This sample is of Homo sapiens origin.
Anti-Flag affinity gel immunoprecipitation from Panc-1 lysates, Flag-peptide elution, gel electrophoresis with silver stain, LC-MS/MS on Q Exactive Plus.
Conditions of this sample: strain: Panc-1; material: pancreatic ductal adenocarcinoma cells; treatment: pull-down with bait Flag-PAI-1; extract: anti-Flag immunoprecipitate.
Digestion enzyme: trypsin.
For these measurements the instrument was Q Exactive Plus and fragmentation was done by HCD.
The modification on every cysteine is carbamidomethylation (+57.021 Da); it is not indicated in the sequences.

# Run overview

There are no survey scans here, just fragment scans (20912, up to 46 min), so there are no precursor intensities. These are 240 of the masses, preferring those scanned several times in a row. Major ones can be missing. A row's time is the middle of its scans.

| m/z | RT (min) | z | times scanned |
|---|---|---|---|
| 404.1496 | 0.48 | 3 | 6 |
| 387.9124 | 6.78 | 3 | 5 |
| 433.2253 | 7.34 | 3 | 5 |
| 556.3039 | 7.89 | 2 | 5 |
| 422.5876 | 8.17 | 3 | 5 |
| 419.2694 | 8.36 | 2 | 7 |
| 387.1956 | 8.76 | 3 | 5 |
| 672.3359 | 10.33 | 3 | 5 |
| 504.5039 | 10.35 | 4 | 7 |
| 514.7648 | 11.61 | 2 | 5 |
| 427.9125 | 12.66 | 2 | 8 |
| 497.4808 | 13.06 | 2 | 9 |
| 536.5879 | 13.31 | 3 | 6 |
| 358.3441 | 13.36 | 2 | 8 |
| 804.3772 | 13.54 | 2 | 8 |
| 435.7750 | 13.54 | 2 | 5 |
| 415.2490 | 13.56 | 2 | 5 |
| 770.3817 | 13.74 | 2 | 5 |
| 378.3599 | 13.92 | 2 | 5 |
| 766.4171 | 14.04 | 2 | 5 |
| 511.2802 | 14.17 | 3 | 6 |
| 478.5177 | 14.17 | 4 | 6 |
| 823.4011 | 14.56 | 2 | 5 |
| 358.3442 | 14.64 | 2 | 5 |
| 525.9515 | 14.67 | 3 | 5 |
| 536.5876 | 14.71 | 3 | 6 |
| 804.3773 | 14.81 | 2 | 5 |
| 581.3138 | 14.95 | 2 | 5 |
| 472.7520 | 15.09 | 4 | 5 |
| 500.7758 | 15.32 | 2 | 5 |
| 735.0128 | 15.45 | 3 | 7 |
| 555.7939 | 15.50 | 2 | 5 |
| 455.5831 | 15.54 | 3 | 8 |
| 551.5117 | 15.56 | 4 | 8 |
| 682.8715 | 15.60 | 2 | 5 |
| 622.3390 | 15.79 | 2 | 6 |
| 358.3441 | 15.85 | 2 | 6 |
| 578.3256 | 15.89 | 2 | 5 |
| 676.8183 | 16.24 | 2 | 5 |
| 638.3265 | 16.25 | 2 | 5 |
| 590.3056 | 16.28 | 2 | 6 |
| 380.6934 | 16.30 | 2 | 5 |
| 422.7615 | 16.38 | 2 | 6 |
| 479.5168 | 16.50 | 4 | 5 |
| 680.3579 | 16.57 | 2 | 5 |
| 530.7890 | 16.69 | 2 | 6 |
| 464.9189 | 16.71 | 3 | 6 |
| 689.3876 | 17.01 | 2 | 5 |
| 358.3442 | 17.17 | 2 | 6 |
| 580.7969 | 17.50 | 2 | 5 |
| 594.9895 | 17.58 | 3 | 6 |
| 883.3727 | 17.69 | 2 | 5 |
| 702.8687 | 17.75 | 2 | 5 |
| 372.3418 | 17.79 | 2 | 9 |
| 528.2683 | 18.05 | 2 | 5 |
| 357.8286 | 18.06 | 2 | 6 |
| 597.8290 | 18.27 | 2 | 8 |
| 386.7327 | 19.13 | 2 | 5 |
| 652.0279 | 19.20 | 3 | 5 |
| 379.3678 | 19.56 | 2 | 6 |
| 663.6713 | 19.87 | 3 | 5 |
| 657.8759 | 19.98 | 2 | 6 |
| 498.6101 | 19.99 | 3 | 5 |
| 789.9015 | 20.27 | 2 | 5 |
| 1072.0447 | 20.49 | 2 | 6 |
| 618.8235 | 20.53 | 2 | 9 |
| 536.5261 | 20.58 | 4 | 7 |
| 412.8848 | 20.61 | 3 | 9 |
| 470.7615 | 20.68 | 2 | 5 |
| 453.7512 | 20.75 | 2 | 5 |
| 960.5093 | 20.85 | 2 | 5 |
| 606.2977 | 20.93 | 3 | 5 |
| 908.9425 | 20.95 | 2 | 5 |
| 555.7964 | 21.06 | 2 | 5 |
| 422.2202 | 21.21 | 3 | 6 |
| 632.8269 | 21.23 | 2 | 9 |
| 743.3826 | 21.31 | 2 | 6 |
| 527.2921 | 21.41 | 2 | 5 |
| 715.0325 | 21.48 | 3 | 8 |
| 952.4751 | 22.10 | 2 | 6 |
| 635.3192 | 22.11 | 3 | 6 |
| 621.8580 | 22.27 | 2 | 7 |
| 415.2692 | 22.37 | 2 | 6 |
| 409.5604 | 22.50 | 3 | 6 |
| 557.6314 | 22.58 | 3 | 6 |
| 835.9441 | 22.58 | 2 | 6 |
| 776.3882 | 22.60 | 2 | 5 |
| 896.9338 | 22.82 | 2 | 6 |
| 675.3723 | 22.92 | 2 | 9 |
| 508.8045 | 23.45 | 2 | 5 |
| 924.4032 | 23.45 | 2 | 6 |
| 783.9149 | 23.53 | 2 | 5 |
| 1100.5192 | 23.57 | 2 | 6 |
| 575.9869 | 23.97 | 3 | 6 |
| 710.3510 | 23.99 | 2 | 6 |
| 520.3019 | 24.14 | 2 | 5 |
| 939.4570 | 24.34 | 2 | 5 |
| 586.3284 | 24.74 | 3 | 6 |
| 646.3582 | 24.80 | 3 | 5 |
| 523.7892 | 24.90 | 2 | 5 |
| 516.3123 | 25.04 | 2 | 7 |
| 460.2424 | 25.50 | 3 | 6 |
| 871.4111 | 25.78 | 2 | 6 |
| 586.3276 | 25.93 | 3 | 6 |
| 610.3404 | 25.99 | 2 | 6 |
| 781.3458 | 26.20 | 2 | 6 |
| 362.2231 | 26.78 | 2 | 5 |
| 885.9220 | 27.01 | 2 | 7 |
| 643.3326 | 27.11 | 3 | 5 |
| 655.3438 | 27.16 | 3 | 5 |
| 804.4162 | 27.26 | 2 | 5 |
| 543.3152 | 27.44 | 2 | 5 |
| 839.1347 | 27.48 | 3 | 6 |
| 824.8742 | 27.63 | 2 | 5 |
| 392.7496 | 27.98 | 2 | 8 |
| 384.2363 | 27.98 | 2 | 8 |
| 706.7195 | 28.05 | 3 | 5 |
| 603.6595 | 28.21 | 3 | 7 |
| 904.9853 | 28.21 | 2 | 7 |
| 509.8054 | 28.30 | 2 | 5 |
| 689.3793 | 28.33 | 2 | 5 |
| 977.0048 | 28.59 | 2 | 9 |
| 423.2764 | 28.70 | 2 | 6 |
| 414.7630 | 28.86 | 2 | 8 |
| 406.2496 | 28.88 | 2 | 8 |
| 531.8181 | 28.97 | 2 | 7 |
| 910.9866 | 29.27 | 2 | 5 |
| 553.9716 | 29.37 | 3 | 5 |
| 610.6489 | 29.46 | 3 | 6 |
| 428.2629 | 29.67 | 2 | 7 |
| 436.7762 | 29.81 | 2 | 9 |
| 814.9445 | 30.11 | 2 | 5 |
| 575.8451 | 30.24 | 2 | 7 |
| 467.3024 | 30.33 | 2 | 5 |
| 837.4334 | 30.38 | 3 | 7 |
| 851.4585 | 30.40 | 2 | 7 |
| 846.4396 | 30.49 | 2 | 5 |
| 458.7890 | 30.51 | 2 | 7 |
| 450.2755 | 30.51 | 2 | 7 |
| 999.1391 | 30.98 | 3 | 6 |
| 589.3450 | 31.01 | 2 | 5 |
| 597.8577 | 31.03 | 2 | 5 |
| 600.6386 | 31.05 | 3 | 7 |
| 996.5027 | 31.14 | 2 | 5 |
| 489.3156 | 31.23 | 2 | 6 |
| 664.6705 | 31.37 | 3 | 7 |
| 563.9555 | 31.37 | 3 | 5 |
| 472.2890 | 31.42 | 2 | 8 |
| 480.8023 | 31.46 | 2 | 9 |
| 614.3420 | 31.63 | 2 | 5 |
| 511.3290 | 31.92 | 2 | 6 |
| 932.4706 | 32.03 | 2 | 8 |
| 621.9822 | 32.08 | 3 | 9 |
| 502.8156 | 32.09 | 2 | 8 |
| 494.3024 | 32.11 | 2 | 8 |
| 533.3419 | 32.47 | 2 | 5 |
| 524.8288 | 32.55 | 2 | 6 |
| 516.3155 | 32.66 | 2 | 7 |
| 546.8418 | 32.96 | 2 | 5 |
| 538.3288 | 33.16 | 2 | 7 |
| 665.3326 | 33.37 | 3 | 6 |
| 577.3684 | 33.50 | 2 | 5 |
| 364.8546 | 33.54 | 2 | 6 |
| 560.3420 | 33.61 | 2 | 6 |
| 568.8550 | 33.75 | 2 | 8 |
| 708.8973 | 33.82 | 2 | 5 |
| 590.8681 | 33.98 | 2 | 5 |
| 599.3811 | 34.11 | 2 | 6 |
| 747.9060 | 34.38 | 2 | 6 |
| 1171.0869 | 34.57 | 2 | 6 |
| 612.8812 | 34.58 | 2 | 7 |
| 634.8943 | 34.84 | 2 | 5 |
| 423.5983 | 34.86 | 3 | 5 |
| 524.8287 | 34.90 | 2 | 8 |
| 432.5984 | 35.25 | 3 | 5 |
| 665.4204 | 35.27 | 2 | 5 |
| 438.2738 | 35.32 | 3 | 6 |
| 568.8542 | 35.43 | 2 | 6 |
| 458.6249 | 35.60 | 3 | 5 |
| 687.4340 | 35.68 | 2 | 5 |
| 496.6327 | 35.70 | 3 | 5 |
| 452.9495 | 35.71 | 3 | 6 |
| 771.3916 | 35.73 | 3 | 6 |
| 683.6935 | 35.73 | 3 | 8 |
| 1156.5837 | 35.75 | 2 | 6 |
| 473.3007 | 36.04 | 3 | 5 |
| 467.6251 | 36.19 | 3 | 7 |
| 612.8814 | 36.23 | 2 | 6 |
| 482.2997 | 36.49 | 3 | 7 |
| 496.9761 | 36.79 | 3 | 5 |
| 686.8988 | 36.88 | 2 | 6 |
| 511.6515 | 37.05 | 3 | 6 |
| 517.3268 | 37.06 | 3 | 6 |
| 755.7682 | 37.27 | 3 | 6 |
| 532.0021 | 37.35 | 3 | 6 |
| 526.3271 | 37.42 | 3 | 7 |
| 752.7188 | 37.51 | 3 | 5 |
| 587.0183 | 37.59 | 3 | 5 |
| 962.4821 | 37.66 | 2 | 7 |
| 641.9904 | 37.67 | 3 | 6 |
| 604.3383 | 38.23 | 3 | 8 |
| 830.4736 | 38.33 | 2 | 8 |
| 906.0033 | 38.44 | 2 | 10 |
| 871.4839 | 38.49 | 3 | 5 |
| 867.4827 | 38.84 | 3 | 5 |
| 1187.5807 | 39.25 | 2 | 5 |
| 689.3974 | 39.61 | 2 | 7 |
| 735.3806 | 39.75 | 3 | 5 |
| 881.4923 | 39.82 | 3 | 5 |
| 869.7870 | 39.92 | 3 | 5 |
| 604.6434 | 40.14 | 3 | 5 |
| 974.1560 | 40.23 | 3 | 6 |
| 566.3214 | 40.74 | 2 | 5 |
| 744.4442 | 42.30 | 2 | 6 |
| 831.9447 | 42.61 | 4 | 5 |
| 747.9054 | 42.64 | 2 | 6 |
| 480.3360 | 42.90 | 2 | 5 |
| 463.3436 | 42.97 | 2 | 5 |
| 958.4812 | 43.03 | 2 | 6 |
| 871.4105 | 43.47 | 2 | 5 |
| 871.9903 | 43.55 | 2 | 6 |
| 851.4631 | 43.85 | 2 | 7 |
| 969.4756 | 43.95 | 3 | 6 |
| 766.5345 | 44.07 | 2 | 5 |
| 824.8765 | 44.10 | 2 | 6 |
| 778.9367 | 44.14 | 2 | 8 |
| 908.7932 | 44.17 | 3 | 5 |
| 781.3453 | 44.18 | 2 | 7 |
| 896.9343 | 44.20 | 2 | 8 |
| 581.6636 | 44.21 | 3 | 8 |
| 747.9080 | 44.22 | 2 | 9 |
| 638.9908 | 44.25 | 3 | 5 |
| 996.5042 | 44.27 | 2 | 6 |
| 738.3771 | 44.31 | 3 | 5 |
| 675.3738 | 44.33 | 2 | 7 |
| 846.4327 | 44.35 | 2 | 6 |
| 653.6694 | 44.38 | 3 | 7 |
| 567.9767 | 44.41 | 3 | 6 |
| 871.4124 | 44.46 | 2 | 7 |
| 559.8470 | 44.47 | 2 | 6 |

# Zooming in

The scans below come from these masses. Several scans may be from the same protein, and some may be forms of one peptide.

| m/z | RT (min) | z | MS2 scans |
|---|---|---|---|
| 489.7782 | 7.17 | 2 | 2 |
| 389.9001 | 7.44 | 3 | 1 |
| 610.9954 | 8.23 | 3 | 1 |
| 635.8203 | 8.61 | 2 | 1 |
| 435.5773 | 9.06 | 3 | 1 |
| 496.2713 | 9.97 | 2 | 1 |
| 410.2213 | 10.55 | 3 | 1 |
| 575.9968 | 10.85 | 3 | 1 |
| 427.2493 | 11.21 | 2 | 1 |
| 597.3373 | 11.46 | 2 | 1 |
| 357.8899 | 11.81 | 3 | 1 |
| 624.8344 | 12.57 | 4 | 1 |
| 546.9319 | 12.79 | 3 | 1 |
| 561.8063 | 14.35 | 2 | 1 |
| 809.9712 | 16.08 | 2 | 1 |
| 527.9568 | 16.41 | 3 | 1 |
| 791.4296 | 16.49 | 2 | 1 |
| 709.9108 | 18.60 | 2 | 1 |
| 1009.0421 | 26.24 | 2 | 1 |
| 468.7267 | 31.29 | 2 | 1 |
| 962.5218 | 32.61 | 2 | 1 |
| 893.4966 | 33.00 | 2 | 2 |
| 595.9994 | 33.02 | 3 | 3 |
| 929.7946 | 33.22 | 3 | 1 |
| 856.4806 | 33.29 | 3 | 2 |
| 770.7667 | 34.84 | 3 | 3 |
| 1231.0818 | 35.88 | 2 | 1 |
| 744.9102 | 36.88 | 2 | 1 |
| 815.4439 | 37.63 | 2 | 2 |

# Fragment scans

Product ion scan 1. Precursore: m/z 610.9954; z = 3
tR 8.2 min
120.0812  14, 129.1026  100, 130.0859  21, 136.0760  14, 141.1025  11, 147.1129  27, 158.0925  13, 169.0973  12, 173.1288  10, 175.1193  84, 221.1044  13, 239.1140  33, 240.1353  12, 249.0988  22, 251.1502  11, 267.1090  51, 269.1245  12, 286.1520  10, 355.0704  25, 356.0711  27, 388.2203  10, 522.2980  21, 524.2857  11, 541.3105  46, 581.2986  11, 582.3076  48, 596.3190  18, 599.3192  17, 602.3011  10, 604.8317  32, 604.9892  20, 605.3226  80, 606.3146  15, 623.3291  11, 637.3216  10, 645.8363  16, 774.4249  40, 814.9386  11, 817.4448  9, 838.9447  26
Assigned peaks: internal PA-CO = 141.1025; y(1)-NH3 = 158.0925; internal PA = 169.0973; y(1) = 175.1193; a(2) = 239.1140; internal PAA = 240.1353; b(2)-H2O = 249.0988; b(2) = 267.1090; y(15)^3+ = 522.2980; y(5)-NH3 = 524.2857; y(5) = 541.3105; y(12)-NH3^2+ = 596.3190; y(12)^2+ = 604.8317; precursor-H2O^3+ = 604.9892; precursor-NH3^3+ = 605.3226; b(5) = 623.3291; b(12)-NH3^2+ = 637.3216; b(12)^2+ = 645.8363; y(15)-NH3^2+ = 774.4249; y(16)-NH3^2+ = 838.9447
Leading candidate: HESLRPAAGQSRPPTAR [high, 90%]
Protein: DCC-interacting protein 13-alpha (APPL1, Q9UKG1)

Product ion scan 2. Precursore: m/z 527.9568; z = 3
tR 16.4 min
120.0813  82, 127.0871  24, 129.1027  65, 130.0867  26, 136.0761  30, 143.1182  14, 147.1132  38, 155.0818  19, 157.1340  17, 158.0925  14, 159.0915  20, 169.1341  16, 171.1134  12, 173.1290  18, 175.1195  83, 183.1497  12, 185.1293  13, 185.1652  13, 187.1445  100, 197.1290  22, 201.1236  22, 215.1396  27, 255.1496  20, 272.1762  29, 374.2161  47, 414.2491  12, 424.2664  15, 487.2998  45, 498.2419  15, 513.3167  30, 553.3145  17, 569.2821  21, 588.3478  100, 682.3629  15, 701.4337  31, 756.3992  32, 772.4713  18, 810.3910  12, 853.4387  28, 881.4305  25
Assigned peaks: a(2) = 127.0871; b(2) = 155.0818; y(1)-NH3 = 158.0925; y(1) = 175.1195; y(3) = 374.2161; b(4) = 424.2664; y(4) = 487.2998; b(5) = 553.3145; y(5) = 588.3478; y(6) = 701.4337; y(7) = 772.4713; b(7) = 810.3910; a(8) = 853.4387; b(8) = 881.4305
Leading candidate: GPLREPCALTLAQR [very high, 99%]
Protein: Inositol polyphosphate 5-phosphatase OCRL (OCRL, Q01968)

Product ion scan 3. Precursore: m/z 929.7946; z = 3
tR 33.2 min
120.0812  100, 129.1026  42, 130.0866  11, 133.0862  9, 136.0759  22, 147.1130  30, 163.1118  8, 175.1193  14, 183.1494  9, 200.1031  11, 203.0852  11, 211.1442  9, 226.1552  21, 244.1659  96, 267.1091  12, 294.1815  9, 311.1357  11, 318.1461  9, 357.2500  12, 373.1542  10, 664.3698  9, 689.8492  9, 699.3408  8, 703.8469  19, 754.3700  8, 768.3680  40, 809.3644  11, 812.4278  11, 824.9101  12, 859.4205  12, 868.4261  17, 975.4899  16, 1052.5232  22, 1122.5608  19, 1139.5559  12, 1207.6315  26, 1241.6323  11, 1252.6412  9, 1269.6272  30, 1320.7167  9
Assigned peaks: imm F = 120.0812; y(1)-H2O = 129.1026; y(1)-NH3 = 130.0866; imm Y = 136.0759; y(1) = 147.1130; internal LP-CO = 183.1494; internal LP = 211.1442; y(2)-H2O = 226.1552; y(2) = 244.1659; internal HE = 267.1091; y(3) = 357.2500; b(6) = 699.3408; b(11)^2+ = 703.8469; b(12)^2+ = 768.3680; b(7) = 812.4278; b(13)^2+ = 824.9101; b(14)-H2O^2+ = 859.4205; b(14)^2+ = 868.4261; b(8) = 975.4899; y(9) = 1052.5232; b(9) = 1122.5608; y(10) = 1139.5559; a(10) = 1241.6323; y(11) = 1252.6412; b(10) = 1269.6272
Leading candidate: IGRDQELYFFHELSPGSCFFLPK [very high, 99%]
Protein: Threonine--tRNA ligase 1, cytoplasmic (TARS1, P26639)

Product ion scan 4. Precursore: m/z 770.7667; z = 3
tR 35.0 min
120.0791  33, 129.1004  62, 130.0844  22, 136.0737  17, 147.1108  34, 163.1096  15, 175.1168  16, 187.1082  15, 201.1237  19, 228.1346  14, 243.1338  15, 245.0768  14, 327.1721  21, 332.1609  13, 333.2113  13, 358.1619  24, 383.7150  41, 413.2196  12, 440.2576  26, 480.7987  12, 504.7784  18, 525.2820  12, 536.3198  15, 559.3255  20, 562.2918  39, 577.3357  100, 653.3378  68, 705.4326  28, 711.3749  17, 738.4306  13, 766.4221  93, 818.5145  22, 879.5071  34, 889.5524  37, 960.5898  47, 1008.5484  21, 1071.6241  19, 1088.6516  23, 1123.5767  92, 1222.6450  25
Assigned peaks: imm F = 120.0791; y(1)-NH3 = 130.0844; y(1) = 147.1108; internal SV = 187.1082; internal VQ = 228.1346; internal LE = 243.1338; internal ED = 245.0768; b(6)^2+ = 327.1721; internal PFS = 332.1609; y(3) = 333.2113; internal LED = 358.1619; b(7)^2+ = 383.7150; b(8)^2+ = 440.2576; y(9)^2+ = 480.7987; b(9)^2+ = 504.7784; b(5) = 525.2820; y(10)-NH3^2+ = 536.3198; y(5)-H2O = 559.3255; b(10)^2+ = 562.2918; y(5) = 577.3357; b(6) = 653.3378; y(6) = 705.4326; b(13)^2+ = 711.3749; a(7) = 738.4306; b(7) = 766.4221; y(7) = 818.5145; b(8) = 879.5071; y(8) = 889.5524; y(9) = 960.5898; b(9) = 1008.5484; y(10)-NH3 = 1071.6241; y(10) = 1088.6516; b(10) = 1123.5767; b(11) = 1222.6450
Leading candidate: RPEAAQLLEDVQAALKPFSVK [very high, 99%]
Protein: Cysteine--tRNA ligase, cytoplasmic (CARS1, P49589)

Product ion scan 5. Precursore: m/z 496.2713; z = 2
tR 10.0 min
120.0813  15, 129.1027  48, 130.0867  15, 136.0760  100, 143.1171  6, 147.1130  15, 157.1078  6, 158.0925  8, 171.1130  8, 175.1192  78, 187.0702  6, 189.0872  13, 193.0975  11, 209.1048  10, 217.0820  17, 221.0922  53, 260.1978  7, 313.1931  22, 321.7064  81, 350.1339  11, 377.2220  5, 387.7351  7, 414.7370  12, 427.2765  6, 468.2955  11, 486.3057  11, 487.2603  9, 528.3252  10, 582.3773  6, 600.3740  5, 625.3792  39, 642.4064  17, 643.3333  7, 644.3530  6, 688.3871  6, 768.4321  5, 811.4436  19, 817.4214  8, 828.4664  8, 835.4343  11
Assigned peaks: imm Y = 136.0760; y(1)-H2O = 157.1078; y(1)-NH3 = 158.0925; y(1) = 175.1192; internal GE = 187.0702; a(2) = 193.0975; b(2) = 221.0922; y(5)-NH3^2+ = 313.1931; y(5)^2+ = 321.7064; b(3) = 350.1339; y(6)-H2O^2+ = 377.2220; y(7)^2+ = 414.7370; y(3)-NH3 = 427.2765; internal PTLR = 468.2955; precursor-H2O^2+ = 487.2603; y(4)-NH3 = 528.3252; y(5)-NH3 = 625.3792; y(5) = 642.4064; y(7)-NH3 = 811.4436; b(7) = 817.4214; y(7) = 828.4664
Leading candidate: YGEPTLRR [very high, 98%]
Protein: 26S proteasome non-ATPase regulatory subunit 2 (PSMD2, Q13200)

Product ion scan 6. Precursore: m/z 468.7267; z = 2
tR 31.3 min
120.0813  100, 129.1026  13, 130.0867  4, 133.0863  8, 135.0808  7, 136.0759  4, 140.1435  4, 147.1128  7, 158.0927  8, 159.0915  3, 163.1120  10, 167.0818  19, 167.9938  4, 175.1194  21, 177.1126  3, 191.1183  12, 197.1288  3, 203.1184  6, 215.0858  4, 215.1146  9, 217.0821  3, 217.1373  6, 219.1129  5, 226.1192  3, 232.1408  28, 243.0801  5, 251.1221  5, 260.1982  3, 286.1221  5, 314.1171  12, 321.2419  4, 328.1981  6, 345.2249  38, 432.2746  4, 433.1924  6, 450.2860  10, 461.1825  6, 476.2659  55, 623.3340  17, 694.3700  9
Assigned peaks: imm F = 120.0813; y(1)-NH3 = 158.0927; y(1) = 175.1194; internal AF-CO = 191.1183; a(2) = 215.0858; y(2)-NH3 = 215.1146; internal AF = 219.1129; y(2) = 232.1408; b(2) = 243.0801; a(3) = 286.1221; b(3) = 314.1171; y(3)-NH3 = 328.1981; y(3) = 345.2249; a(4) = 433.1924; b(4) = 461.1825; y(4) = 476.2659; y(5) = 623.3340; y(6) = 694.3700
Leading candidate: (pyro)-QMAFMLGR [very high, 99%]
Protein: 26S proteasome non-ATPase regulatory subunit 2 (PSMD2, Q13200)

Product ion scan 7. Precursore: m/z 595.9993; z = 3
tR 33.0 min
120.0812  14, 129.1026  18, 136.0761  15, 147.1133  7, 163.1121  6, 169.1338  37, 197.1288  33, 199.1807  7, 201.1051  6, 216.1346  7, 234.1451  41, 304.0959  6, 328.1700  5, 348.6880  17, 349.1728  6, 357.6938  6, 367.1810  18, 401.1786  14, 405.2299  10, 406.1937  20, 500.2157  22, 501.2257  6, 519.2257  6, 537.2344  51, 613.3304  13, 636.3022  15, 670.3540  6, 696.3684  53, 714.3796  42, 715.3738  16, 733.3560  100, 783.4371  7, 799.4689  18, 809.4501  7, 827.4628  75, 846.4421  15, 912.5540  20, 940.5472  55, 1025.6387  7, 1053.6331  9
Assigned peaks: y(1)-H2O = 129.1026; y(1) = 147.1133; internal PV-CO = 169.1338; internal PV = 197.1288; y(2)-H2O = 216.1346; y(2) = 234.1451; internal MGD = 304.0959; internal PVM = 328.1700; b(6)-H2O^2+ = 348.6880; y(3) = 349.1728; b(6)^2+ = 357.6938; y(7)^2+ = 367.1810; b(3) = 401.1786; b(7)-H2O^2+ = 405.2299; y(4) = 406.1937; internal PVMGD = 500.2157; y(5)-H2O = 519.2257; y(5) = 537.2344; b(5) = 613.3304; y(6) = 636.3022; b(6)-H2O = 696.3684; b(6) = 714.3796; y(7) = 733.3560; a(7) = 799.4689; b(7)-H2O = 809.4501; b(7) = 827.4628; y(8) = 846.4421; a(8) = 912.5540; b(8) = 940.5472; a(9) = 1025.6387; b(9) = 1053.6331
Leading candidate: REDVLTLLLPVMGDSK [very high, 99%]
Protein: 26S proteasome non-ATPase regulatory subunit 2 (PSMD2, Q13200)

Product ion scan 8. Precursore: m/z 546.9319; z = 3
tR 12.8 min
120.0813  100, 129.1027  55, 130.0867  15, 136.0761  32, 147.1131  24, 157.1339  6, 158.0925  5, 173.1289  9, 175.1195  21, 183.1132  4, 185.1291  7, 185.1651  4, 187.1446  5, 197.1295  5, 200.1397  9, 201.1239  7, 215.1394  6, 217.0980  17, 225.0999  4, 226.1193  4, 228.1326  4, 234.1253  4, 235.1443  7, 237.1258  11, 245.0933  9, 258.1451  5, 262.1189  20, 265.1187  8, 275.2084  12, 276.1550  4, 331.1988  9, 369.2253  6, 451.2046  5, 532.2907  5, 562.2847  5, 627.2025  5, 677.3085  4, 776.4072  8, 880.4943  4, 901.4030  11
Assigned peaks: imm F = 120.0813; y(1)-H2O = 129.1027; y(1)-NH3 = 130.0867; imm Y = 136.0761; y(1) = 147.1131; internal LT-CO = 187.1446; internal LT-H2O = 197.1295; internal NL-CO = 200.1397; internal LT = 215.1394; internal SH = 225.0999; internal NL = 228.1326; a(2) = 234.1253; internal TY-CO = 237.1258; b(2)-NH3 = 245.0933; b(2) = 262.1189; internal TY = 265.1187; y(2) = 275.2084; y(8)^2+ = 451.2046; y(5) = 562.2847; y(6) = 677.3085; y(8) = 901.4030
Leading candidate: FNLTYVSHDGDDKK [high, 90%]
Protein: Threonine--tRNA ligase 1, cytoplasmic (TARS1, P26639)

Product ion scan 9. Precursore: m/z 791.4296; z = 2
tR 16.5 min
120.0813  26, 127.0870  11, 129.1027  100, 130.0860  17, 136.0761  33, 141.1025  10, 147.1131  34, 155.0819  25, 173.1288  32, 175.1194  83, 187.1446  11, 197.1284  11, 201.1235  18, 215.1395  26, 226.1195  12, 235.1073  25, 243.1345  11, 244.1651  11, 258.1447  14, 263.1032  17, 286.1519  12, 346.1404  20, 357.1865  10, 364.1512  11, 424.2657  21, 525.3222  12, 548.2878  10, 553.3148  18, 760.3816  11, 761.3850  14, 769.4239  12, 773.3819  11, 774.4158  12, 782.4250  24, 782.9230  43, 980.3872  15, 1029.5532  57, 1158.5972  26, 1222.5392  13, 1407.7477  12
The same neutral mass as scan 2, in a different charge state and at about the same time. Shared peaks include that scan's b(2), b(4), b(5) and y(1).
Assigned peaks: a(2) = 127.0870; b(2) = 155.0819; y(1) = 175.1194; y(2)-NH3 = 286.1519; y(3)-NH3 = 357.1865; b(4) = 424.2657; b(10)^2+ = 548.2878; b(5) = 553.3148; precursor-H2O^2+ = 782.4250; precursor-NH3^2+ = 782.9230; y(9) = 1029.5532; y(10) = 1158.5972; b(13) = 1407.7477
Leading candidate: GPLREPCALTLAQR [high, 90%]
Protein: Inositol polyphosphate 5-phosphatase OCRL (OCRL, Q01968)

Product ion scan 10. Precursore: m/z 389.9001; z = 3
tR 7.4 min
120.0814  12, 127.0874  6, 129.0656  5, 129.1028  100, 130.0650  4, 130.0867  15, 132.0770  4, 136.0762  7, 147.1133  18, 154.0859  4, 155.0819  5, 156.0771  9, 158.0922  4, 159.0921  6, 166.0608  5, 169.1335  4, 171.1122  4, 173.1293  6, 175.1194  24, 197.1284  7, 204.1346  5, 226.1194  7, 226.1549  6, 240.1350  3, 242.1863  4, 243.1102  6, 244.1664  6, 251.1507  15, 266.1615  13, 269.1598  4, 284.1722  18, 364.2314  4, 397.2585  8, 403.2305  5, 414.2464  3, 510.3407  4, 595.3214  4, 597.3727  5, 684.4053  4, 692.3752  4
Assigned peaks: y(1)-H2O = 129.1028; y(1)-NH3 = 130.0867; y(1) = 147.1133; b(2) = 242.1863; y(2)-H2O = 266.1615; y(2) = 284.1722; y(3) = 397.2585; y(4) = 510.3407; y(5) = 597.3727; y(6) = 684.4053
Leading candidate: LKNQSSLLHK [very high, 99%]
Protein: Chromodomain-helicase-DNA-binding protein 1-like (CHD1L, Q86WJ1)

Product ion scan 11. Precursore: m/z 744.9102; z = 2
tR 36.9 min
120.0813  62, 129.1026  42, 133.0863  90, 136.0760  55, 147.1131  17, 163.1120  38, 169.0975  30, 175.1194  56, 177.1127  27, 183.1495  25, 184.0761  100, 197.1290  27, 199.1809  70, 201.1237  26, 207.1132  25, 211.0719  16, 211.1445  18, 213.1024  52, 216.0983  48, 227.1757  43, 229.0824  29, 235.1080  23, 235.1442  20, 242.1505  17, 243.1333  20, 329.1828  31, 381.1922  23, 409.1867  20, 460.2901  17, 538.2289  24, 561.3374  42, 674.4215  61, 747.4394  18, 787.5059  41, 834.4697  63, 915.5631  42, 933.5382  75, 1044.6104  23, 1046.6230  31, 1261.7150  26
Assigned peaks: -
Leading candidate: not identified
Part of the spectrum fits: LISQIVSSITASLR, charge 2, m/z 744.44; its peaks: y(1) = 175.1194; b(2) = 227.1757; y(7) = 747.4394; y(8) = 834.4697; y(9) = 933.5382; y(10) = 1046.6230; y(12) = 1261.7150

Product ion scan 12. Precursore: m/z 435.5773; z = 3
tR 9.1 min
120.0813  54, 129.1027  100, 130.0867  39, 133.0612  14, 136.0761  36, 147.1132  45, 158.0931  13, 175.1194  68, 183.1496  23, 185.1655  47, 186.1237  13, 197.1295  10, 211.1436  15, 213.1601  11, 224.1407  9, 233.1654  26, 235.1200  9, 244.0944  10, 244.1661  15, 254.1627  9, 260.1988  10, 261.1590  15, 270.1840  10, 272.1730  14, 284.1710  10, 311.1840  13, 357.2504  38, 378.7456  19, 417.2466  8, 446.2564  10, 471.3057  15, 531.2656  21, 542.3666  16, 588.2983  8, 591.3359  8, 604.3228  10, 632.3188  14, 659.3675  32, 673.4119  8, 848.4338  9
Assigned peaks: y(1)-H2O = 129.1027; y(1)-NH3 = 130.0867; imm Y = 136.0761; y(1) = 147.1132; b(2) = 254.1627; y(2) = 260.1988; b(3) = 311.1840; y(3) = 357.2504; b(5) = 531.2656; y(5) = 542.3666; a(6) = 604.3228; b(6) = 632.3188; y(6) = 673.4119
Leading candidate: RPGYGTMGKPIK [very high, 99%]
Protein: Protein argonaute-3 (AGO3, Q9H9G7)

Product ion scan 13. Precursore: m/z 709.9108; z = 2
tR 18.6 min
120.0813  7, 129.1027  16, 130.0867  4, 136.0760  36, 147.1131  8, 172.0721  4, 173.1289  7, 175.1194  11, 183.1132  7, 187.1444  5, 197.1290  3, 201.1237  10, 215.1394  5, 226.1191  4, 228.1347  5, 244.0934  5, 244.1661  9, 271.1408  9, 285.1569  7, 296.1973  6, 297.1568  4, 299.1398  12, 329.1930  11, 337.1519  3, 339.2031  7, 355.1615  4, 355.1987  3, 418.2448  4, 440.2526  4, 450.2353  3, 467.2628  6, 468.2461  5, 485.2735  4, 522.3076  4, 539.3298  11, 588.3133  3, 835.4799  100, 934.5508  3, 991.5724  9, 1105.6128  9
Assigned peaks: internal NG = 172.0721; a(2) = 173.1289; y(1) = 175.1194; b(2)-H2O = 183.1132; internal TL-CO = 187.1444; internal VP = 197.1290; b(2) = 201.1237; internal TL = 215.1394; internal QP = 226.1191; internal LN = 228.1347; internal NGV = 271.1408; internal LNG = 285.1569; b(3)-H2O = 296.1973; internal PAQ = 297.1568; y(3) = 329.1930; internal QPL = 339.2031; y(8)^2+ = 418.2448; b(5)-H2O = 467.2628; b(5)-NH3 = 468.2461; b(5) = 485.2735; y(5)-NH3 = 522.3076; y(5) = 539.3298; y(8) = 835.4799; y(9) = 934.5508; y(10) = 991.5724; y(11) = 1105.6128
Leading candidate: VTLNGVPAQPLGPR [very high, 99%]
Protein: Intercellular adhesion molecule 1 (ICAM1, P05362)

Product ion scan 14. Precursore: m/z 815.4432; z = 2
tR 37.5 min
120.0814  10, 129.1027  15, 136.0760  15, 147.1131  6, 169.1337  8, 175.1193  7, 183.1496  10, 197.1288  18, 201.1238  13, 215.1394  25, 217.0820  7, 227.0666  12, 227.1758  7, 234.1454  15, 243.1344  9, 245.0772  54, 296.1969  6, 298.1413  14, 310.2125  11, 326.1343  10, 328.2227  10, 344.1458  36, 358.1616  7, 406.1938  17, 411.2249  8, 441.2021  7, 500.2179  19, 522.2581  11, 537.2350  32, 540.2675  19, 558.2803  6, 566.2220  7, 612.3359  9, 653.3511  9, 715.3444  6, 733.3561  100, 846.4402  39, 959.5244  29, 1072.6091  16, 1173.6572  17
Compared with scan 7, this peptide measures about 156.10 Da lighter. Recurring here: that scan's y(1), y(2), y(4), y(5), y(7) and y(8). Shifted by that mass: scan 7's b(3) to 245.0772 (b(2) here), b(6) to 558.2803 (b(5) here).
Assigned peaks: y(1)-H2O = 129.1027; y(1) = 147.1131; internal PV-CO = 169.1337; internal PV = 197.1288; internal LT = 215.1394; a(2) = 217.0820; b(2)-H2O = 227.0666; internal LL = 227.1758; y(2) = 234.1454; b(2) = 245.0772; internal LPV = 310.2125; b(3)-H2O = 326.1343; internal LTL = 328.2227; b(3) = 344.1458; y(4) = 406.1938; internal PVMGD = 500.2179; y(5) = 537.2350; b(5)-H2O = 540.2675; b(5) = 558.2803; b(6)-H2O = 653.3511; y(7)-H2O = 715.3444; y(7) = 733.3561; y(8) = 846.4402; y(9) = 959.5244; y(10) = 1072.6091; y(11) = 1173.6572
Leading candidate: EDVLTLLLPVMGDSK [very high, 99%]
Protein: 26S proteasome non-ATPase regulatory subunit 2 (PSMD2, Q13200)

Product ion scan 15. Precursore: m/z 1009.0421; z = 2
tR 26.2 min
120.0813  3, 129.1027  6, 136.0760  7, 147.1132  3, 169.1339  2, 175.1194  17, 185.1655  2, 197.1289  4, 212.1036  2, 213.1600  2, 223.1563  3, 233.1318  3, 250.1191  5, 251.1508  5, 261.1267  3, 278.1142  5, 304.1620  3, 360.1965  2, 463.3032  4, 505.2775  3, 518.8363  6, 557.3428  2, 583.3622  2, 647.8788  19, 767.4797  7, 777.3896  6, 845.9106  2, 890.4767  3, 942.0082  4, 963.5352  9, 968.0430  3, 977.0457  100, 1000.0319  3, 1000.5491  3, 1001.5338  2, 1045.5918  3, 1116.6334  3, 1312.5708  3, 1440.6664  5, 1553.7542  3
Assigned peaks: imm F = 120.0813; y(1) = 175.1194; b(2)-CH4SO = 197.1289; a(2) = 233.1318; b(2) = 261.1267; b(3) = 360.1965; y(9)^2+ = 518.8363; y(5) = 557.3428; y(10)^2+ = 583.3622; y(11)^2+ = 647.8788; y(7) = 767.4797; precursor-CH4SO^2+ = 977.0457; precursor-H2O^2+ = 1000.0319
Leading candidate: M(ox)LVTFDEELRPLPVSVR [very high, 99%]
Protein: 26S proteasome non-ATPase regulatory subunit 2 (PSMD2, Q13200)

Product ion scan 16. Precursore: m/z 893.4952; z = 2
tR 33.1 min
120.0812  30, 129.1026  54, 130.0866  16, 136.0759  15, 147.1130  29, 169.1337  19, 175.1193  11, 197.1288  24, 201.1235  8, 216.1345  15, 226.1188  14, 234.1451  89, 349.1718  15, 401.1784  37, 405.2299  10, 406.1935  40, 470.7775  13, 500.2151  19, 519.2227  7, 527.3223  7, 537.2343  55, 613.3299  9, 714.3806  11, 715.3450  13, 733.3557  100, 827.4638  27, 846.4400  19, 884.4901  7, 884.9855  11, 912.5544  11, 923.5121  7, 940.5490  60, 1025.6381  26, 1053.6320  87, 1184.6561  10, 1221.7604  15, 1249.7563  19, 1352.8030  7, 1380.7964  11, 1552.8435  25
Same neutral mass as scan 7, at another charge and at about the same time. Shared peaks include that scan's b(9), y(1), y(2), y(3), y(4), y(5), y(7) and y(8).
Assigned peaks: y(1)-H2O = 129.1026; y(1)-NH3 = 130.0866; y(1) = 147.1130; internal PV-CO = 169.1337; internal PV = 197.1288; y(2)-H2O = 216.1345; y(2) = 234.1451; y(3) = 349.1718; b(3) = 401.1784; y(4) = 406.1935; b(8)^2+ = 470.7775; internal PVMGD = 500.2151; y(5)-H2O = 519.2227; b(9)^2+ = 527.3223; y(5) = 537.2343; b(5) = 613.3299; b(6) = 714.3806; y(7)-H2O = 715.3450; y(7) = 733.3557; b(7) = 827.4638; y(8) = 846.4400; precursor-H2O^2+ = 884.4901; precursor-NH3^2+ = 884.9855; a(8) = 912.5544; b(8) = 940.5490; a(9) = 1025.6381; b(9) = 1053.6320; a(11) = 1221.7604; b(11) = 1249.7563; a(12) = 1352.8030; b(12) = 1380.7964; b(14) = 1552.8435
Leading candidate: REDVLTLLLPVMGDSK [very high, 99%]
Protein: 26S proteasome non-ATPase regulatory subunit 2 (PSMD2, Q13200)

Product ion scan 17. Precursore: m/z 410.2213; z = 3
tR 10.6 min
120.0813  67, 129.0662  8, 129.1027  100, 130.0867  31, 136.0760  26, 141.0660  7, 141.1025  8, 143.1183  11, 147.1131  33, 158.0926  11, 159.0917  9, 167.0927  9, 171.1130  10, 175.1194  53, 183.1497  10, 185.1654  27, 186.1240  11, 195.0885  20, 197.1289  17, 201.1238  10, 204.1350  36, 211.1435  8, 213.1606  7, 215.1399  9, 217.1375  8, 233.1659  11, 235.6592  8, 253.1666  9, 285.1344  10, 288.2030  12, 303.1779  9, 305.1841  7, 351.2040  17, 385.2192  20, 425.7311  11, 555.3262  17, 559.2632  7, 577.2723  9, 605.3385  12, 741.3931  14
Assigned peaks: imm F = 120.0813; y(1)-H2O = 129.1027; y(1)-NH3 = 130.0867; y(1) = 147.1131; y(2)-H2O = 186.1240; y(2) = 204.1350; b(2)-NH3 = 253.1666; y(3) = 351.2040; b(3) = 385.2192; b(5) = 555.3262; b(7) = 741.3931
Leading candidate: IRDLGEGHFGK [very high, 99%]
Protein: Tyrosine-protein kinase JAK1 (JAK1, P23458) (or a close relative)

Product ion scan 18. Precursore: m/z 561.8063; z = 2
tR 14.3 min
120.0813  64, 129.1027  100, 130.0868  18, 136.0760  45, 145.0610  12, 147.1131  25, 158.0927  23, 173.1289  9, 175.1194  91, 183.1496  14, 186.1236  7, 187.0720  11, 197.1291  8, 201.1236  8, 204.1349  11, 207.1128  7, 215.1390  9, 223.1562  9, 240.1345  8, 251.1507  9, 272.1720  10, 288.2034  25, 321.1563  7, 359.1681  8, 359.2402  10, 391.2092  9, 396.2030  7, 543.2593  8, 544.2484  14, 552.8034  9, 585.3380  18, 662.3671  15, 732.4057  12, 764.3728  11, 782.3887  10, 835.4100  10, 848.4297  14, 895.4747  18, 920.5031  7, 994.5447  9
Assigned peaks: imm F = 120.0813; y(1)-NH3 = 158.0927; y(1) = 175.1194; a(2) = 207.1128; y(2) = 288.2034; y(3) = 359.2402; b(3) = 391.2092; precursor-H2O^2+ = 552.8034; y(5) = 585.3380; y(6) = 732.4057; b(6) = 764.3728; b(7) = 835.4100
Leading candidate: FSRFPEALR [very high, 99%]
Protein: 26S proteasome non-ATPase regulatory subunit 2 (PSMD2, Q13200)

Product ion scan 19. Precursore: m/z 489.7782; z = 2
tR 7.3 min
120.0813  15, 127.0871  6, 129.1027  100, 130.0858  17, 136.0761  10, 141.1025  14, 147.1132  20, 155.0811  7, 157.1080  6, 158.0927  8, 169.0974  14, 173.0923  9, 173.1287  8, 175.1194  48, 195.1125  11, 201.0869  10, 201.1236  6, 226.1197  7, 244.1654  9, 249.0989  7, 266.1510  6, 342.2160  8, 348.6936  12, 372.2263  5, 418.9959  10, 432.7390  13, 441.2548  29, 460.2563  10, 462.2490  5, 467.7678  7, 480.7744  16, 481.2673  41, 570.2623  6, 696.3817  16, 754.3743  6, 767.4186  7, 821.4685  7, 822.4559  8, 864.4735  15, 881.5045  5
Assigned peaks: internal PA-CO = 141.1025; y(1)-H2O = 157.1080; y(1)-NH3 = 158.0927; internal PA = 169.0974; y(1) = 175.1194; b(2) = 195.1125; b(3) = 266.1510; y(6)-NH3^2+ = 348.6936; y(8)-NH3^2+ = 432.7390; y(8)^2+ = 441.2548; y(4) = 460.2563; precursor-H2O^2+ = 480.7744; precursor-NH3^2+ = 481.2673; y(6)-NH3 = 696.3817; y(7)-NH3 = 767.4186; y(8)-NH3 = 864.4735; y(8) = 881.5045
Leading candidate: PPAPRPTSR [very high, 99%]
Protein: RNA-binding protein FXR2 (FXR2, P51116)

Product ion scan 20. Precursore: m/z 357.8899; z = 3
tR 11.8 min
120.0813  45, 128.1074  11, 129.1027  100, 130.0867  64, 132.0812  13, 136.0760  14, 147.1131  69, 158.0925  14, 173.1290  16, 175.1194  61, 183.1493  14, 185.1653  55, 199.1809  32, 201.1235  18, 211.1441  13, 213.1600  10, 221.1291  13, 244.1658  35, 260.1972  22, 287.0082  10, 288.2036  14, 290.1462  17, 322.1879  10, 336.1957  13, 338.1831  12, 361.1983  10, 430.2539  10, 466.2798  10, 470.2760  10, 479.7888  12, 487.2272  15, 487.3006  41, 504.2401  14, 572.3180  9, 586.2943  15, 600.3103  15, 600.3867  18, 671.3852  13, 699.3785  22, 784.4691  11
Assigned peaks: y(1)-H2O = 129.1027; y(1)-NH3 = 130.0867; y(1) = 147.1131; a(2) = 185.1653; b(2) = 213.1600; y(2) = 260.1972; y(7)^2+ = 430.2539; b(4)-H2O = 466.2798; y(8)^2+ = 479.7888; internal DRNT = 487.2272; a(6) = 671.3852; b(6) = 699.3785
Leading candidate: LVDRNTLLK [very high, 99%]
Protein: Cysteine--tRNA ligase, cytoplasmic (CARS1, P49589)

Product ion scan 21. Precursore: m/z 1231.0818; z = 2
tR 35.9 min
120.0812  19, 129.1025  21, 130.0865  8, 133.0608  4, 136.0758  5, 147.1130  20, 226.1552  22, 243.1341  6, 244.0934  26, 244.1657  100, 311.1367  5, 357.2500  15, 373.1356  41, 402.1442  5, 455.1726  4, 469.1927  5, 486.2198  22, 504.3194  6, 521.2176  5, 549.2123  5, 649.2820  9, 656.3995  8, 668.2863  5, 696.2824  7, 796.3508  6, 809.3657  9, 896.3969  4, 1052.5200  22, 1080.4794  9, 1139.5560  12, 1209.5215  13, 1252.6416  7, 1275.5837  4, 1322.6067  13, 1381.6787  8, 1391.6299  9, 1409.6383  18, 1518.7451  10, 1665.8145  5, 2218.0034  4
Relative to scan 3, the neutral mass is about 326.21 Da lighter. Recurring here: scan 3's y(1), y(2), y(3), y(9), y(10) and y(11). Shifted by that mass: scan 3's b(6) to 373.1356 (b(3) here), b(7) to 486.2198 (b(4) here), b(8) to 649.2820 (b(5) here), b(9) to 796.3508 (b(6) here).
Assigned peaks: imm F = 120.0812; y(1)-H2O = 129.1025; y(1)-NH3 = 130.0865; imm Y = 136.0758; y(1) = 147.1130; y(2)-H2O = 226.1552; internal EL = 243.1341; b(2) = 244.0934; y(2) = 244.1657; internal YF = 311.1367; y(3) = 357.2500; b(3) = 373.1356; internal PGSC = 402.1442; internal CFF = 455.1726; b(4)-NH3 = 469.1927; b(4) = 486.2198; y(4) = 504.3194; internal PGSCF = 549.2123; b(5) = 649.2820; internal PGSCFF = 696.2824; b(6) = 796.3508; y(9) = 1052.5200; b(8) = 1080.4794; y(10) = 1139.5560; b(9) = 1209.5215; y(11) = 1252.6416; b(10) = 1322.6067; y(12) = 1381.6787; b(11)-H2O = 1391.6299; b(11) = 1409.6383; y(13) = 1518.7451; y(14) = 1665.8145; b(18) = 2218.0034
Leading candidate: DQELYFFHELSPGSCFFLPK [very high, 99%]
Protein: Threonine--tRNA ligase 1, cytoplasmic (TARS1, P26639)

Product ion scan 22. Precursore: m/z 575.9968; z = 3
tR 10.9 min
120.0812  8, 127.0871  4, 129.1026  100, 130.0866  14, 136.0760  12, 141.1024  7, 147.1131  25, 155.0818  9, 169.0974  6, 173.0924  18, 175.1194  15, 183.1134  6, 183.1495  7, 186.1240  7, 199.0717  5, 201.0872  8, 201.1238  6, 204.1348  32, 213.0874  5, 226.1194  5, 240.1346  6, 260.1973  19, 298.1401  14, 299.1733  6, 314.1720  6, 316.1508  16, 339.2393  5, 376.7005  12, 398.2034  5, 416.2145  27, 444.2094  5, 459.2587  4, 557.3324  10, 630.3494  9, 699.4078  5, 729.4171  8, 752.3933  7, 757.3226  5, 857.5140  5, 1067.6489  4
Assigned peaks: y(1)-H2O = 129.1026; y(1)-NH3 = 130.0866; y(1) = 147.1131; a(2) = 173.0924; y(2)-H2O = 186.1240; b(2) = 201.0872; y(2) = 204.1348; internal KPI = 339.2393; y(4)-H2O = 398.2034; y(4) = 416.2145; b(4) = 444.2094; internal KDSK = 459.2587; y(6) = 630.3494; y(13)^2+ = 699.4078; y(7) = 729.4171; y(8) = 857.5140; y(10) = 1067.6489
Leading candidate: AEKDSKPIKVTLPDGK [very high, 99%]
Protein: Threonine--tRNA ligase 1, cytoplasmic (TARS1, P26639)

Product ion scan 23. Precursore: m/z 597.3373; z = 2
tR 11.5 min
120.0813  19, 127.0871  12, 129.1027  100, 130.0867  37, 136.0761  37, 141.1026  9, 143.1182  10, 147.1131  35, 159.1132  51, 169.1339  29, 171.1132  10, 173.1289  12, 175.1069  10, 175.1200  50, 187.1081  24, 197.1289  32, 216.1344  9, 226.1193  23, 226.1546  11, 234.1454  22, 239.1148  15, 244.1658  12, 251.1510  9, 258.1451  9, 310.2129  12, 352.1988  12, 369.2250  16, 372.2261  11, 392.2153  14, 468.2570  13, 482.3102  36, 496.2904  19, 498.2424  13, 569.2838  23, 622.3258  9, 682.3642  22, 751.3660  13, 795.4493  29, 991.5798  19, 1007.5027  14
Assigned peaks: a(2) = 175.1069; y(1) = 175.1200; internal PVL = 310.2129; y(9)^2+ = 496.2904; y(4) = 498.2424; y(5) = 569.2838; y(6) = 682.3642; y(7) = 795.4493; y(9) = 991.5798
Leading candidate: TTPVLLAHGER [very high, 99%]
Protein: 26S proteasome non-ATPase regulatory subunit 2 (PSMD2, Q13200)

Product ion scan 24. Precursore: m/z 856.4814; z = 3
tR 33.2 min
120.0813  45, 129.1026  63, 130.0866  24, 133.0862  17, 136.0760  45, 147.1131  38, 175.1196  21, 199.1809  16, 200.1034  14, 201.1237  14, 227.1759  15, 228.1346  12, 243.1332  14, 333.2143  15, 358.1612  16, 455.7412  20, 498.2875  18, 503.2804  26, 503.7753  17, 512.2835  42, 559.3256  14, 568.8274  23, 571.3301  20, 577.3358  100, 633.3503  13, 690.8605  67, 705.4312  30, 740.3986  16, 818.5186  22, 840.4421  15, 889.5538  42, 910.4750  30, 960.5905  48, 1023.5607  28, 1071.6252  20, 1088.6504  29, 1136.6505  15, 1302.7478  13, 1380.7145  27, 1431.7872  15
Relative to scan 4, the neutral mass is about 257.14 Da heavier. The peaks in common include that scan's y(1), y(3), y(5), y(6), y(7), y(8), y(9) and y(10). Moved by the same mass, divided by the ion's charge: that scan's b(6) to 910.4750 (b(8) here), b(6)^2+ to 455.7412 (b(8)^2+ here), b(7) to 1023.5607 (b(9) here), b(7)^2+ to 512.2835 (b(9)^2+ here), b(8) to 1136.6505 (b(10) here).
Assigned peaks: imm F = 120.0813; y(1)-H2O = 129.1026; y(1)-NH3 = 130.0866; y(1) = 147.1131; internal LL-CO = 199.1809; internal AQ = 200.1034; internal LL = 227.1759; internal VQ = 228.1346; internal LE = 243.1332; y(3) = 333.2143; internal LED = 358.1612; b(8)^2+ = 455.7412; b(9)-H2O^2+ = 503.2804; b(9)-NH3^2+ = 503.7753; b(9)^2+ = 512.2835; y(5)-H2O = 559.3256; b(10)^2+ = 568.8274; y(5) = 577.3358; b(11)^2+ = 633.3503; b(12)^2+ = 690.8605; y(6) = 705.4312; b(13)^2+ = 740.3986; y(7) = 818.5186; y(8) = 889.5538; b(8) = 910.4750; y(9) = 960.5905; b(9) = 1023.5607; y(10)-NH3 = 1071.6252; y(10) = 1088.6504; b(10) = 1136.6505; y(12) = 1302.7478; b(12) = 1380.7145; y(13) = 1431.7872
Leading candidate: EKRPEAAQLLEDVQAALKPFSVK [very high, 99%]
Protein: Cysteine--tRNA ligase, cytoplasmic (CARS1, P49589)

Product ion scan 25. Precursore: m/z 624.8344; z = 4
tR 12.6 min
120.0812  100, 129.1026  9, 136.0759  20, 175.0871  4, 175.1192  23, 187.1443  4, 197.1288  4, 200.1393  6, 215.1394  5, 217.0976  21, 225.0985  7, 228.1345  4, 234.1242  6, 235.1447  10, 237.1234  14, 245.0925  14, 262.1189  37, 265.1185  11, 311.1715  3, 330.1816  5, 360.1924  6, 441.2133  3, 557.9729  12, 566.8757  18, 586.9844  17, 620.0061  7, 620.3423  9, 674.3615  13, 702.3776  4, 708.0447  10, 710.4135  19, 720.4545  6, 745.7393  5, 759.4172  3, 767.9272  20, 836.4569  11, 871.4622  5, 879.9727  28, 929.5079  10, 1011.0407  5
Assigned peaks: imm F = 120.0812; imm Y = 136.0759; y(1) = 175.1192; internal LT-CO = 187.1443; internal PV = 197.1288; internal NL-CO = 200.1393; internal LT = 215.1394; internal SH = 225.0985; internal NL = 228.1345; a(2) = 234.1242; internal TY-CO = 237.1234; b(2)-NH3 = 245.0925; b(2) = 262.1189; internal TY = 265.1185; y(14)^3+ = 557.9729; y(9)^2+ = 566.8757; y(15)^3+ = 586.9844; y(16)^3+ = 620.0061; y(16)^3+ 13C = 620.3423; y(17)^3+ = 674.3615; y(18)^3+ = 708.0447; y(12)^2+ = 710.4135; y(6) = 720.4545; y(19)^3+ = 745.7393; y(13)-NH3^2+ = 759.4172; y(13)^2+ = 767.9272; y(14)^2+ = 836.4569; y(15)-NH3^2+ = 871.4622; y(15)^2+ = 879.9727; y(16)^2+ = 929.5079; y(17)^2+ = 1011.0407
Leading candidate: FNLTYVSHDGDDKKRPVIVHR [very high, 99%]
Protein: Threonine--tRNA ligase 1, cytoplasmic (TARS1, P26639)

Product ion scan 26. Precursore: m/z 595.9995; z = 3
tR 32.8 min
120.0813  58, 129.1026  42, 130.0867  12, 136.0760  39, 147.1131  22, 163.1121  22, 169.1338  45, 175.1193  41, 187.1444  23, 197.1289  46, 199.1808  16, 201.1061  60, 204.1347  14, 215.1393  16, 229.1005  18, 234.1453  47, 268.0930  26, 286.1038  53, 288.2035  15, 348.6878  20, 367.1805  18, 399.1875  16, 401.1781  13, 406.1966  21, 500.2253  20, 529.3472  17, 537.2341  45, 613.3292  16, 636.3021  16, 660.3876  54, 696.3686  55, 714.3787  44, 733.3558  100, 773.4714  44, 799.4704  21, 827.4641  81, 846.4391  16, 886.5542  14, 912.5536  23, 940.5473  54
The same precursor as scan 7 and at about the same time. Recurring here: that scan's y(1), y(2), y(4), y(5), y(6), y(7), y(7)^2+ and y(8).
Assigned peaks: y(1)-H2O = 129.1026; y(1)-NH3 = 130.0867; y(1) = 147.1131; internal PV-CO = 169.1338; internal LT-CO = 187.1444; internal PV = 197.1289; internal LT = 215.1393; y(2) = 234.1453; b(6)-H2O^2+ = 348.6878; y(7)^2+ = 367.1805; b(3) = 401.1781; y(4) = 406.1966; y(5) = 537.2341; b(5) = 613.3292; y(6) = 636.3021; b(6)-H2O = 696.3686; b(6) = 714.3787; y(7) = 733.3558; a(7) = 799.4704; b(7) = 827.4641; y(8) = 846.4391; a(8) = 912.5536; b(8) = 940.5473
Leading candidate: REDVLTLLLPVMGDSK [very high, 99%]
Protein: 26S proteasome non-ATPase regulatory subunit 2 (PSMD2, Q13200)

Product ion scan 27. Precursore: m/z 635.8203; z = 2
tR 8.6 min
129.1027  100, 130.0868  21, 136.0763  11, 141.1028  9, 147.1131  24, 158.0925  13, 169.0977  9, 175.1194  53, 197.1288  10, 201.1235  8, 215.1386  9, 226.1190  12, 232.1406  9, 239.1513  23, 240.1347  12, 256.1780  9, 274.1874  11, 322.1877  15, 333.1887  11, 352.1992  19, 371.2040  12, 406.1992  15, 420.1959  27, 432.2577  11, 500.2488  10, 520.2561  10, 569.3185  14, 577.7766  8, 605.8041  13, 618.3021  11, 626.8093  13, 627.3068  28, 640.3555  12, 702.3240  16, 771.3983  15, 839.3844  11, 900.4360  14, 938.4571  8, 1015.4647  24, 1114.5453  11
Assigned peaks: y(1)-NH3 = 158.0925; y(1) = 175.1194; internal VT = 201.1235; y(2) = 232.1406; b(2)-NH3 = 239.1513; b(2) = 256.1780; y(3) = 333.1887; b(3) = 371.2040; b(7)^2+ = 420.1959; y(4) = 432.2577; b(4) = 500.2488; b(9)^2+ = 520.2561; y(5) = 569.3185; y(10)-NH3^2+ = 577.7766; precursor-H2O^2+ = 626.8093; precursor-NH3^2+ = 627.3068; y(6) = 640.3555; b(6) = 702.3240; y(7) = 771.3983; b(7) = 839.3844; y(8) = 900.4360; b(8) = 938.4571; y(9) = 1015.4647
Leading candidate: VRDEMAHVTGR [very high, 99%]
Protein: Protein argonaute-3 (AGO3, Q9H9G7)

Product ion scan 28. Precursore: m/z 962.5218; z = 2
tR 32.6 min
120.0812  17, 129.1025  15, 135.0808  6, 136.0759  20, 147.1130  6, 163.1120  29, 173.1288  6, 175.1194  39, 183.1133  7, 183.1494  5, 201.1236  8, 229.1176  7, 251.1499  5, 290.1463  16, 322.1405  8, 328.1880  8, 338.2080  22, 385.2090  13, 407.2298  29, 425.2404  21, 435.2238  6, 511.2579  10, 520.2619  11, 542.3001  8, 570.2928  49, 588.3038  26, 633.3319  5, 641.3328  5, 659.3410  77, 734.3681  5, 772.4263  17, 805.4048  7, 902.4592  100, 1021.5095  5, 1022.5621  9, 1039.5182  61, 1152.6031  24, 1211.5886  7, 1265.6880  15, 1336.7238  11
Assigned peaks: imm Y = 136.0759; internal LS-CO = 173.1288; y(1) = 175.1194; internal LS-H2O = 183.1133; internal LS = 201.1236; internal IH = 251.1499; y(2) = 290.1463; internal SYA = 322.1405; b(3) = 338.2080; b(4)-H2O = 407.2298; b(4) = 425.2404; internal LSYA = 435.2238; y(9)-H2O^2+ = 511.2579; y(9)^2+ = 520.2619; b(5)-H2O = 570.2928; b(5) = 588.3038; b(6)-H2O = 641.3328; b(6) = 659.3410; y(6) = 734.3681; b(7) = 772.4263; y(7) = 805.4048; y(8) = 902.4592; y(9)-H2O = 1021.5095; b(9) = 1022.5621; y(9) = 1039.5182; y(10) = 1152.6031; y(11) = 1265.6880; y(12) = 1336.7238
Leading candidate: (pyro)-QLLSYALIHPATTLEDR [high, 90%]
Protein: Protein Smaug homolog 2 (SAMD4B, Q5PRF9)

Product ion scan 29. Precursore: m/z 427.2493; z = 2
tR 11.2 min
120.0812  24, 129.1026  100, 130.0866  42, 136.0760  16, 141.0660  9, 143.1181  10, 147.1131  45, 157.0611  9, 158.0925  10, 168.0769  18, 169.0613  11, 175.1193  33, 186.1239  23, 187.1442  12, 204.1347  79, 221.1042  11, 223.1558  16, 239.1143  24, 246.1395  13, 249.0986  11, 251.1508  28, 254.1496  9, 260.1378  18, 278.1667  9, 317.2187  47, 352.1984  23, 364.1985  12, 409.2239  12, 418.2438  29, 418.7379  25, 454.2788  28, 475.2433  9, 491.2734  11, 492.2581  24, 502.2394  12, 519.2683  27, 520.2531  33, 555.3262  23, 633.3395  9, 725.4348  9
Assigned peaks: y(1)-H2O = 129.1026; y(1)-NH3 = 130.0866; y(1) = 147.1131; a(2) = 158.0925; b(2)-H2O = 168.0769; b(2)-NH3 = 169.0613; y(2)-H2O = 186.1239; y(2) = 204.1347; internal TH-H2O = 221.1042; internal HL-CO = 223.1558; internal TH = 239.1143; internal HL = 251.1508; b(5)-H2O^2+ = 260.1378; y(5)^2+ = 278.1667; y(3) = 317.2187; internal LTH = 352.1984; precursor-H2O^2+ = 418.2438; precursor-NH3^2+ = 418.7379; y(4) = 454.2788; b(5)-H2O = 519.2683; b(5)-NH3 = 520.2531; y(5) = 555.3262; b(6)-NH3 = 633.3395; y(7) = 725.4348
Leading candidate: QGLTHLGK [very high, 99%]
Protein: 26S proteasome non-ATPase regulatory subunit 2 (PSMD2, Q13200)

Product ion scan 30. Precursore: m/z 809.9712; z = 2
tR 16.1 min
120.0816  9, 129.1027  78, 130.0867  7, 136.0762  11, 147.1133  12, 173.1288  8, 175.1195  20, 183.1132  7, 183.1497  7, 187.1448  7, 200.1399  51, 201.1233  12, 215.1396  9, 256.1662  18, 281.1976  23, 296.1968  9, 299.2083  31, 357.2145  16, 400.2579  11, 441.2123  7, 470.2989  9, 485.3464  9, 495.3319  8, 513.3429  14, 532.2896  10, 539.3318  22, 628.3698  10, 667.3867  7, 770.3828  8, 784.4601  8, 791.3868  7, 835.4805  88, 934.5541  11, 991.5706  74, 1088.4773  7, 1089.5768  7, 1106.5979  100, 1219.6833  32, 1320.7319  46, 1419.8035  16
Against scan 13, the neutral mass is about 200.12 Da heavier. Recurring here: scan 13's y(1), y(5), y(8), y(9) and y(10).
Assigned peaks: internal VT-CO = 173.1288; y(1) = 175.1195; b(2)-NH3 = 183.1132; internal TL-CO = 187.1448; b(2) = 200.1399; internal VT = 201.1233; internal TL = 215.1396; b(3)-H2O = 281.1976; b(3) = 299.2083; b(4) = 400.2579; a(5) = 485.3464; b(5)-H2O = 495.3319; b(5) = 513.3429; b(11)-NH3^2+ = 532.2896; y(5) = 539.3318; b(6) = 628.3698; y(6) = 667.3867; b(8) = 784.4601; y(8) = 835.4805; y(9) = 934.5541; y(10) = 991.5706; y(11)-NH3 = 1089.5768; y(11) = 1106.5979; y(12) = 1219.6833; y(13) = 1320.7319; y(14) = 1419.8035
Leading candidate: AKVTLN(deam)GVPAQPLGPR [very high, 99%]
Protein: Intercellular adhesion molecule 1 (ICAM1, P05362)

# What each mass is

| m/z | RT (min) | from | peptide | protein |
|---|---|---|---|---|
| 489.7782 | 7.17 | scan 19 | PPAPRPTSR | FXR2 |
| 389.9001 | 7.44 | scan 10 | LKNQSSLLHK | CHD1L |
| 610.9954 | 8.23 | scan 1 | HESLRPAAGQSRPPTAR | APPL1 |
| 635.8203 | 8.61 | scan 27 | VRDEMAHVTGR | AGO3 |
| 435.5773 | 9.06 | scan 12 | RPGYGTMGKPIK | AGO3 |
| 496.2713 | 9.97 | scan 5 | YGEPTLRR | PSMD2 |
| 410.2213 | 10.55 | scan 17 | IRDLGEGHFGK | JAK1 (or a close relative) |
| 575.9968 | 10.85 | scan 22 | AEKDSKPIKVTLPDGK | TARS1 |
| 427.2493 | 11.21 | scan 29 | QGLTHLGK | PSMD2 |
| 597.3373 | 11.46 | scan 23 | TTPVLLAHGER | PSMD2 |
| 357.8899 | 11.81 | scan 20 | LVDRNTLLK | CARS1 |
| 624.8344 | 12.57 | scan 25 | FNLTYVSHDGDDKKRPVIVHR | TARS1 |
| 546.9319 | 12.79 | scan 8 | FNLTYVSHDGDDKK | TARS1 |
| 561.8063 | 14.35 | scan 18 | FSRFPEALR | PSMD2 |
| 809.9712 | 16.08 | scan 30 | AKVTLN(deam)GVPAQPLGPR | ICAM1 |
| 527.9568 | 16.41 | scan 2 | GPLREPCALTLAQR | OCRL |
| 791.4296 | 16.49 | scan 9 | GPLREPCALTLAQR | OCRL |
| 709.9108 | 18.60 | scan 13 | VTLNGVPAQPLGPR | ICAM1 |
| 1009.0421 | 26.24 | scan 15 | M(ox)LVTFDEELRPLPVSVR | PSMD2 |
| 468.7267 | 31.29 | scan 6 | (pyro)-QMAFMLGR | PSMD2 |
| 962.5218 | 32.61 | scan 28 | (pyro)-QLLSYALIHPATTLEDR | SAMD4B |
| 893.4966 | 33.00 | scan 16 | REDVLTLLLPVMGDSK | PSMD2 |
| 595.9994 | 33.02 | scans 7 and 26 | REDVLTLLLPVMGDSK | PSMD2 |
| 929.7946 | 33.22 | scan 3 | IGRDQELYFFHELSPGSCFFLPK | TARS1 |
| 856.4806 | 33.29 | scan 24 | EKRPEAAQLLEDVQAALKPFSVK | CARS1 |
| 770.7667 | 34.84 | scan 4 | RPEAAQLLEDVQAALKPFSVK | CARS1 |
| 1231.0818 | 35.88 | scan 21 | DQELYFFHELSPGSCFFLPK | TARS1 |
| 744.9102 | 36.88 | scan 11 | unassigned | - |
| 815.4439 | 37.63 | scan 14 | EDVLTLLLPVMGDSK | PSMD2 |

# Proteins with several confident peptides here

- Scans 3, 8, 21, 22 and 25: 5 peptides of Threonine--tRNA ligase 1, cytoplasmic (TARS1, P26639). These scans cover residues 76-91, 326-348 and 571-591 of its 723 residues.
- Scans 4, 20 and 24: 3 peptides of Cysteine--tRNA ligase, cytoplasmic (CARS1, P49589). These scans cover residues 117-139 and 641-649 of its 748 residues.
- Scans 5, 6, 7, 14, 15, 16, 18, 23, 26 and 29: 8 peptides of 26S proteasome non-ATPase regulatory subunit 2 (PSMD2, Q13200). These scans cover residues 259-267, 293-300, 494-509, 681-688, 766-773, 829-845 and 869-879 of its 908 residues.
- Scans 12 and 27: 2 peptides of Protein argonaute-3 (AGO3, Q9H9G7). These scans cover residues 20-31 and 402-412 of its 860 residues.
- Scans 13 and 30: 2 peptides of Intercellular adhesion molecule 1 (ICAM1, P05362). These scans cover residues 338-353 of its 532 residues.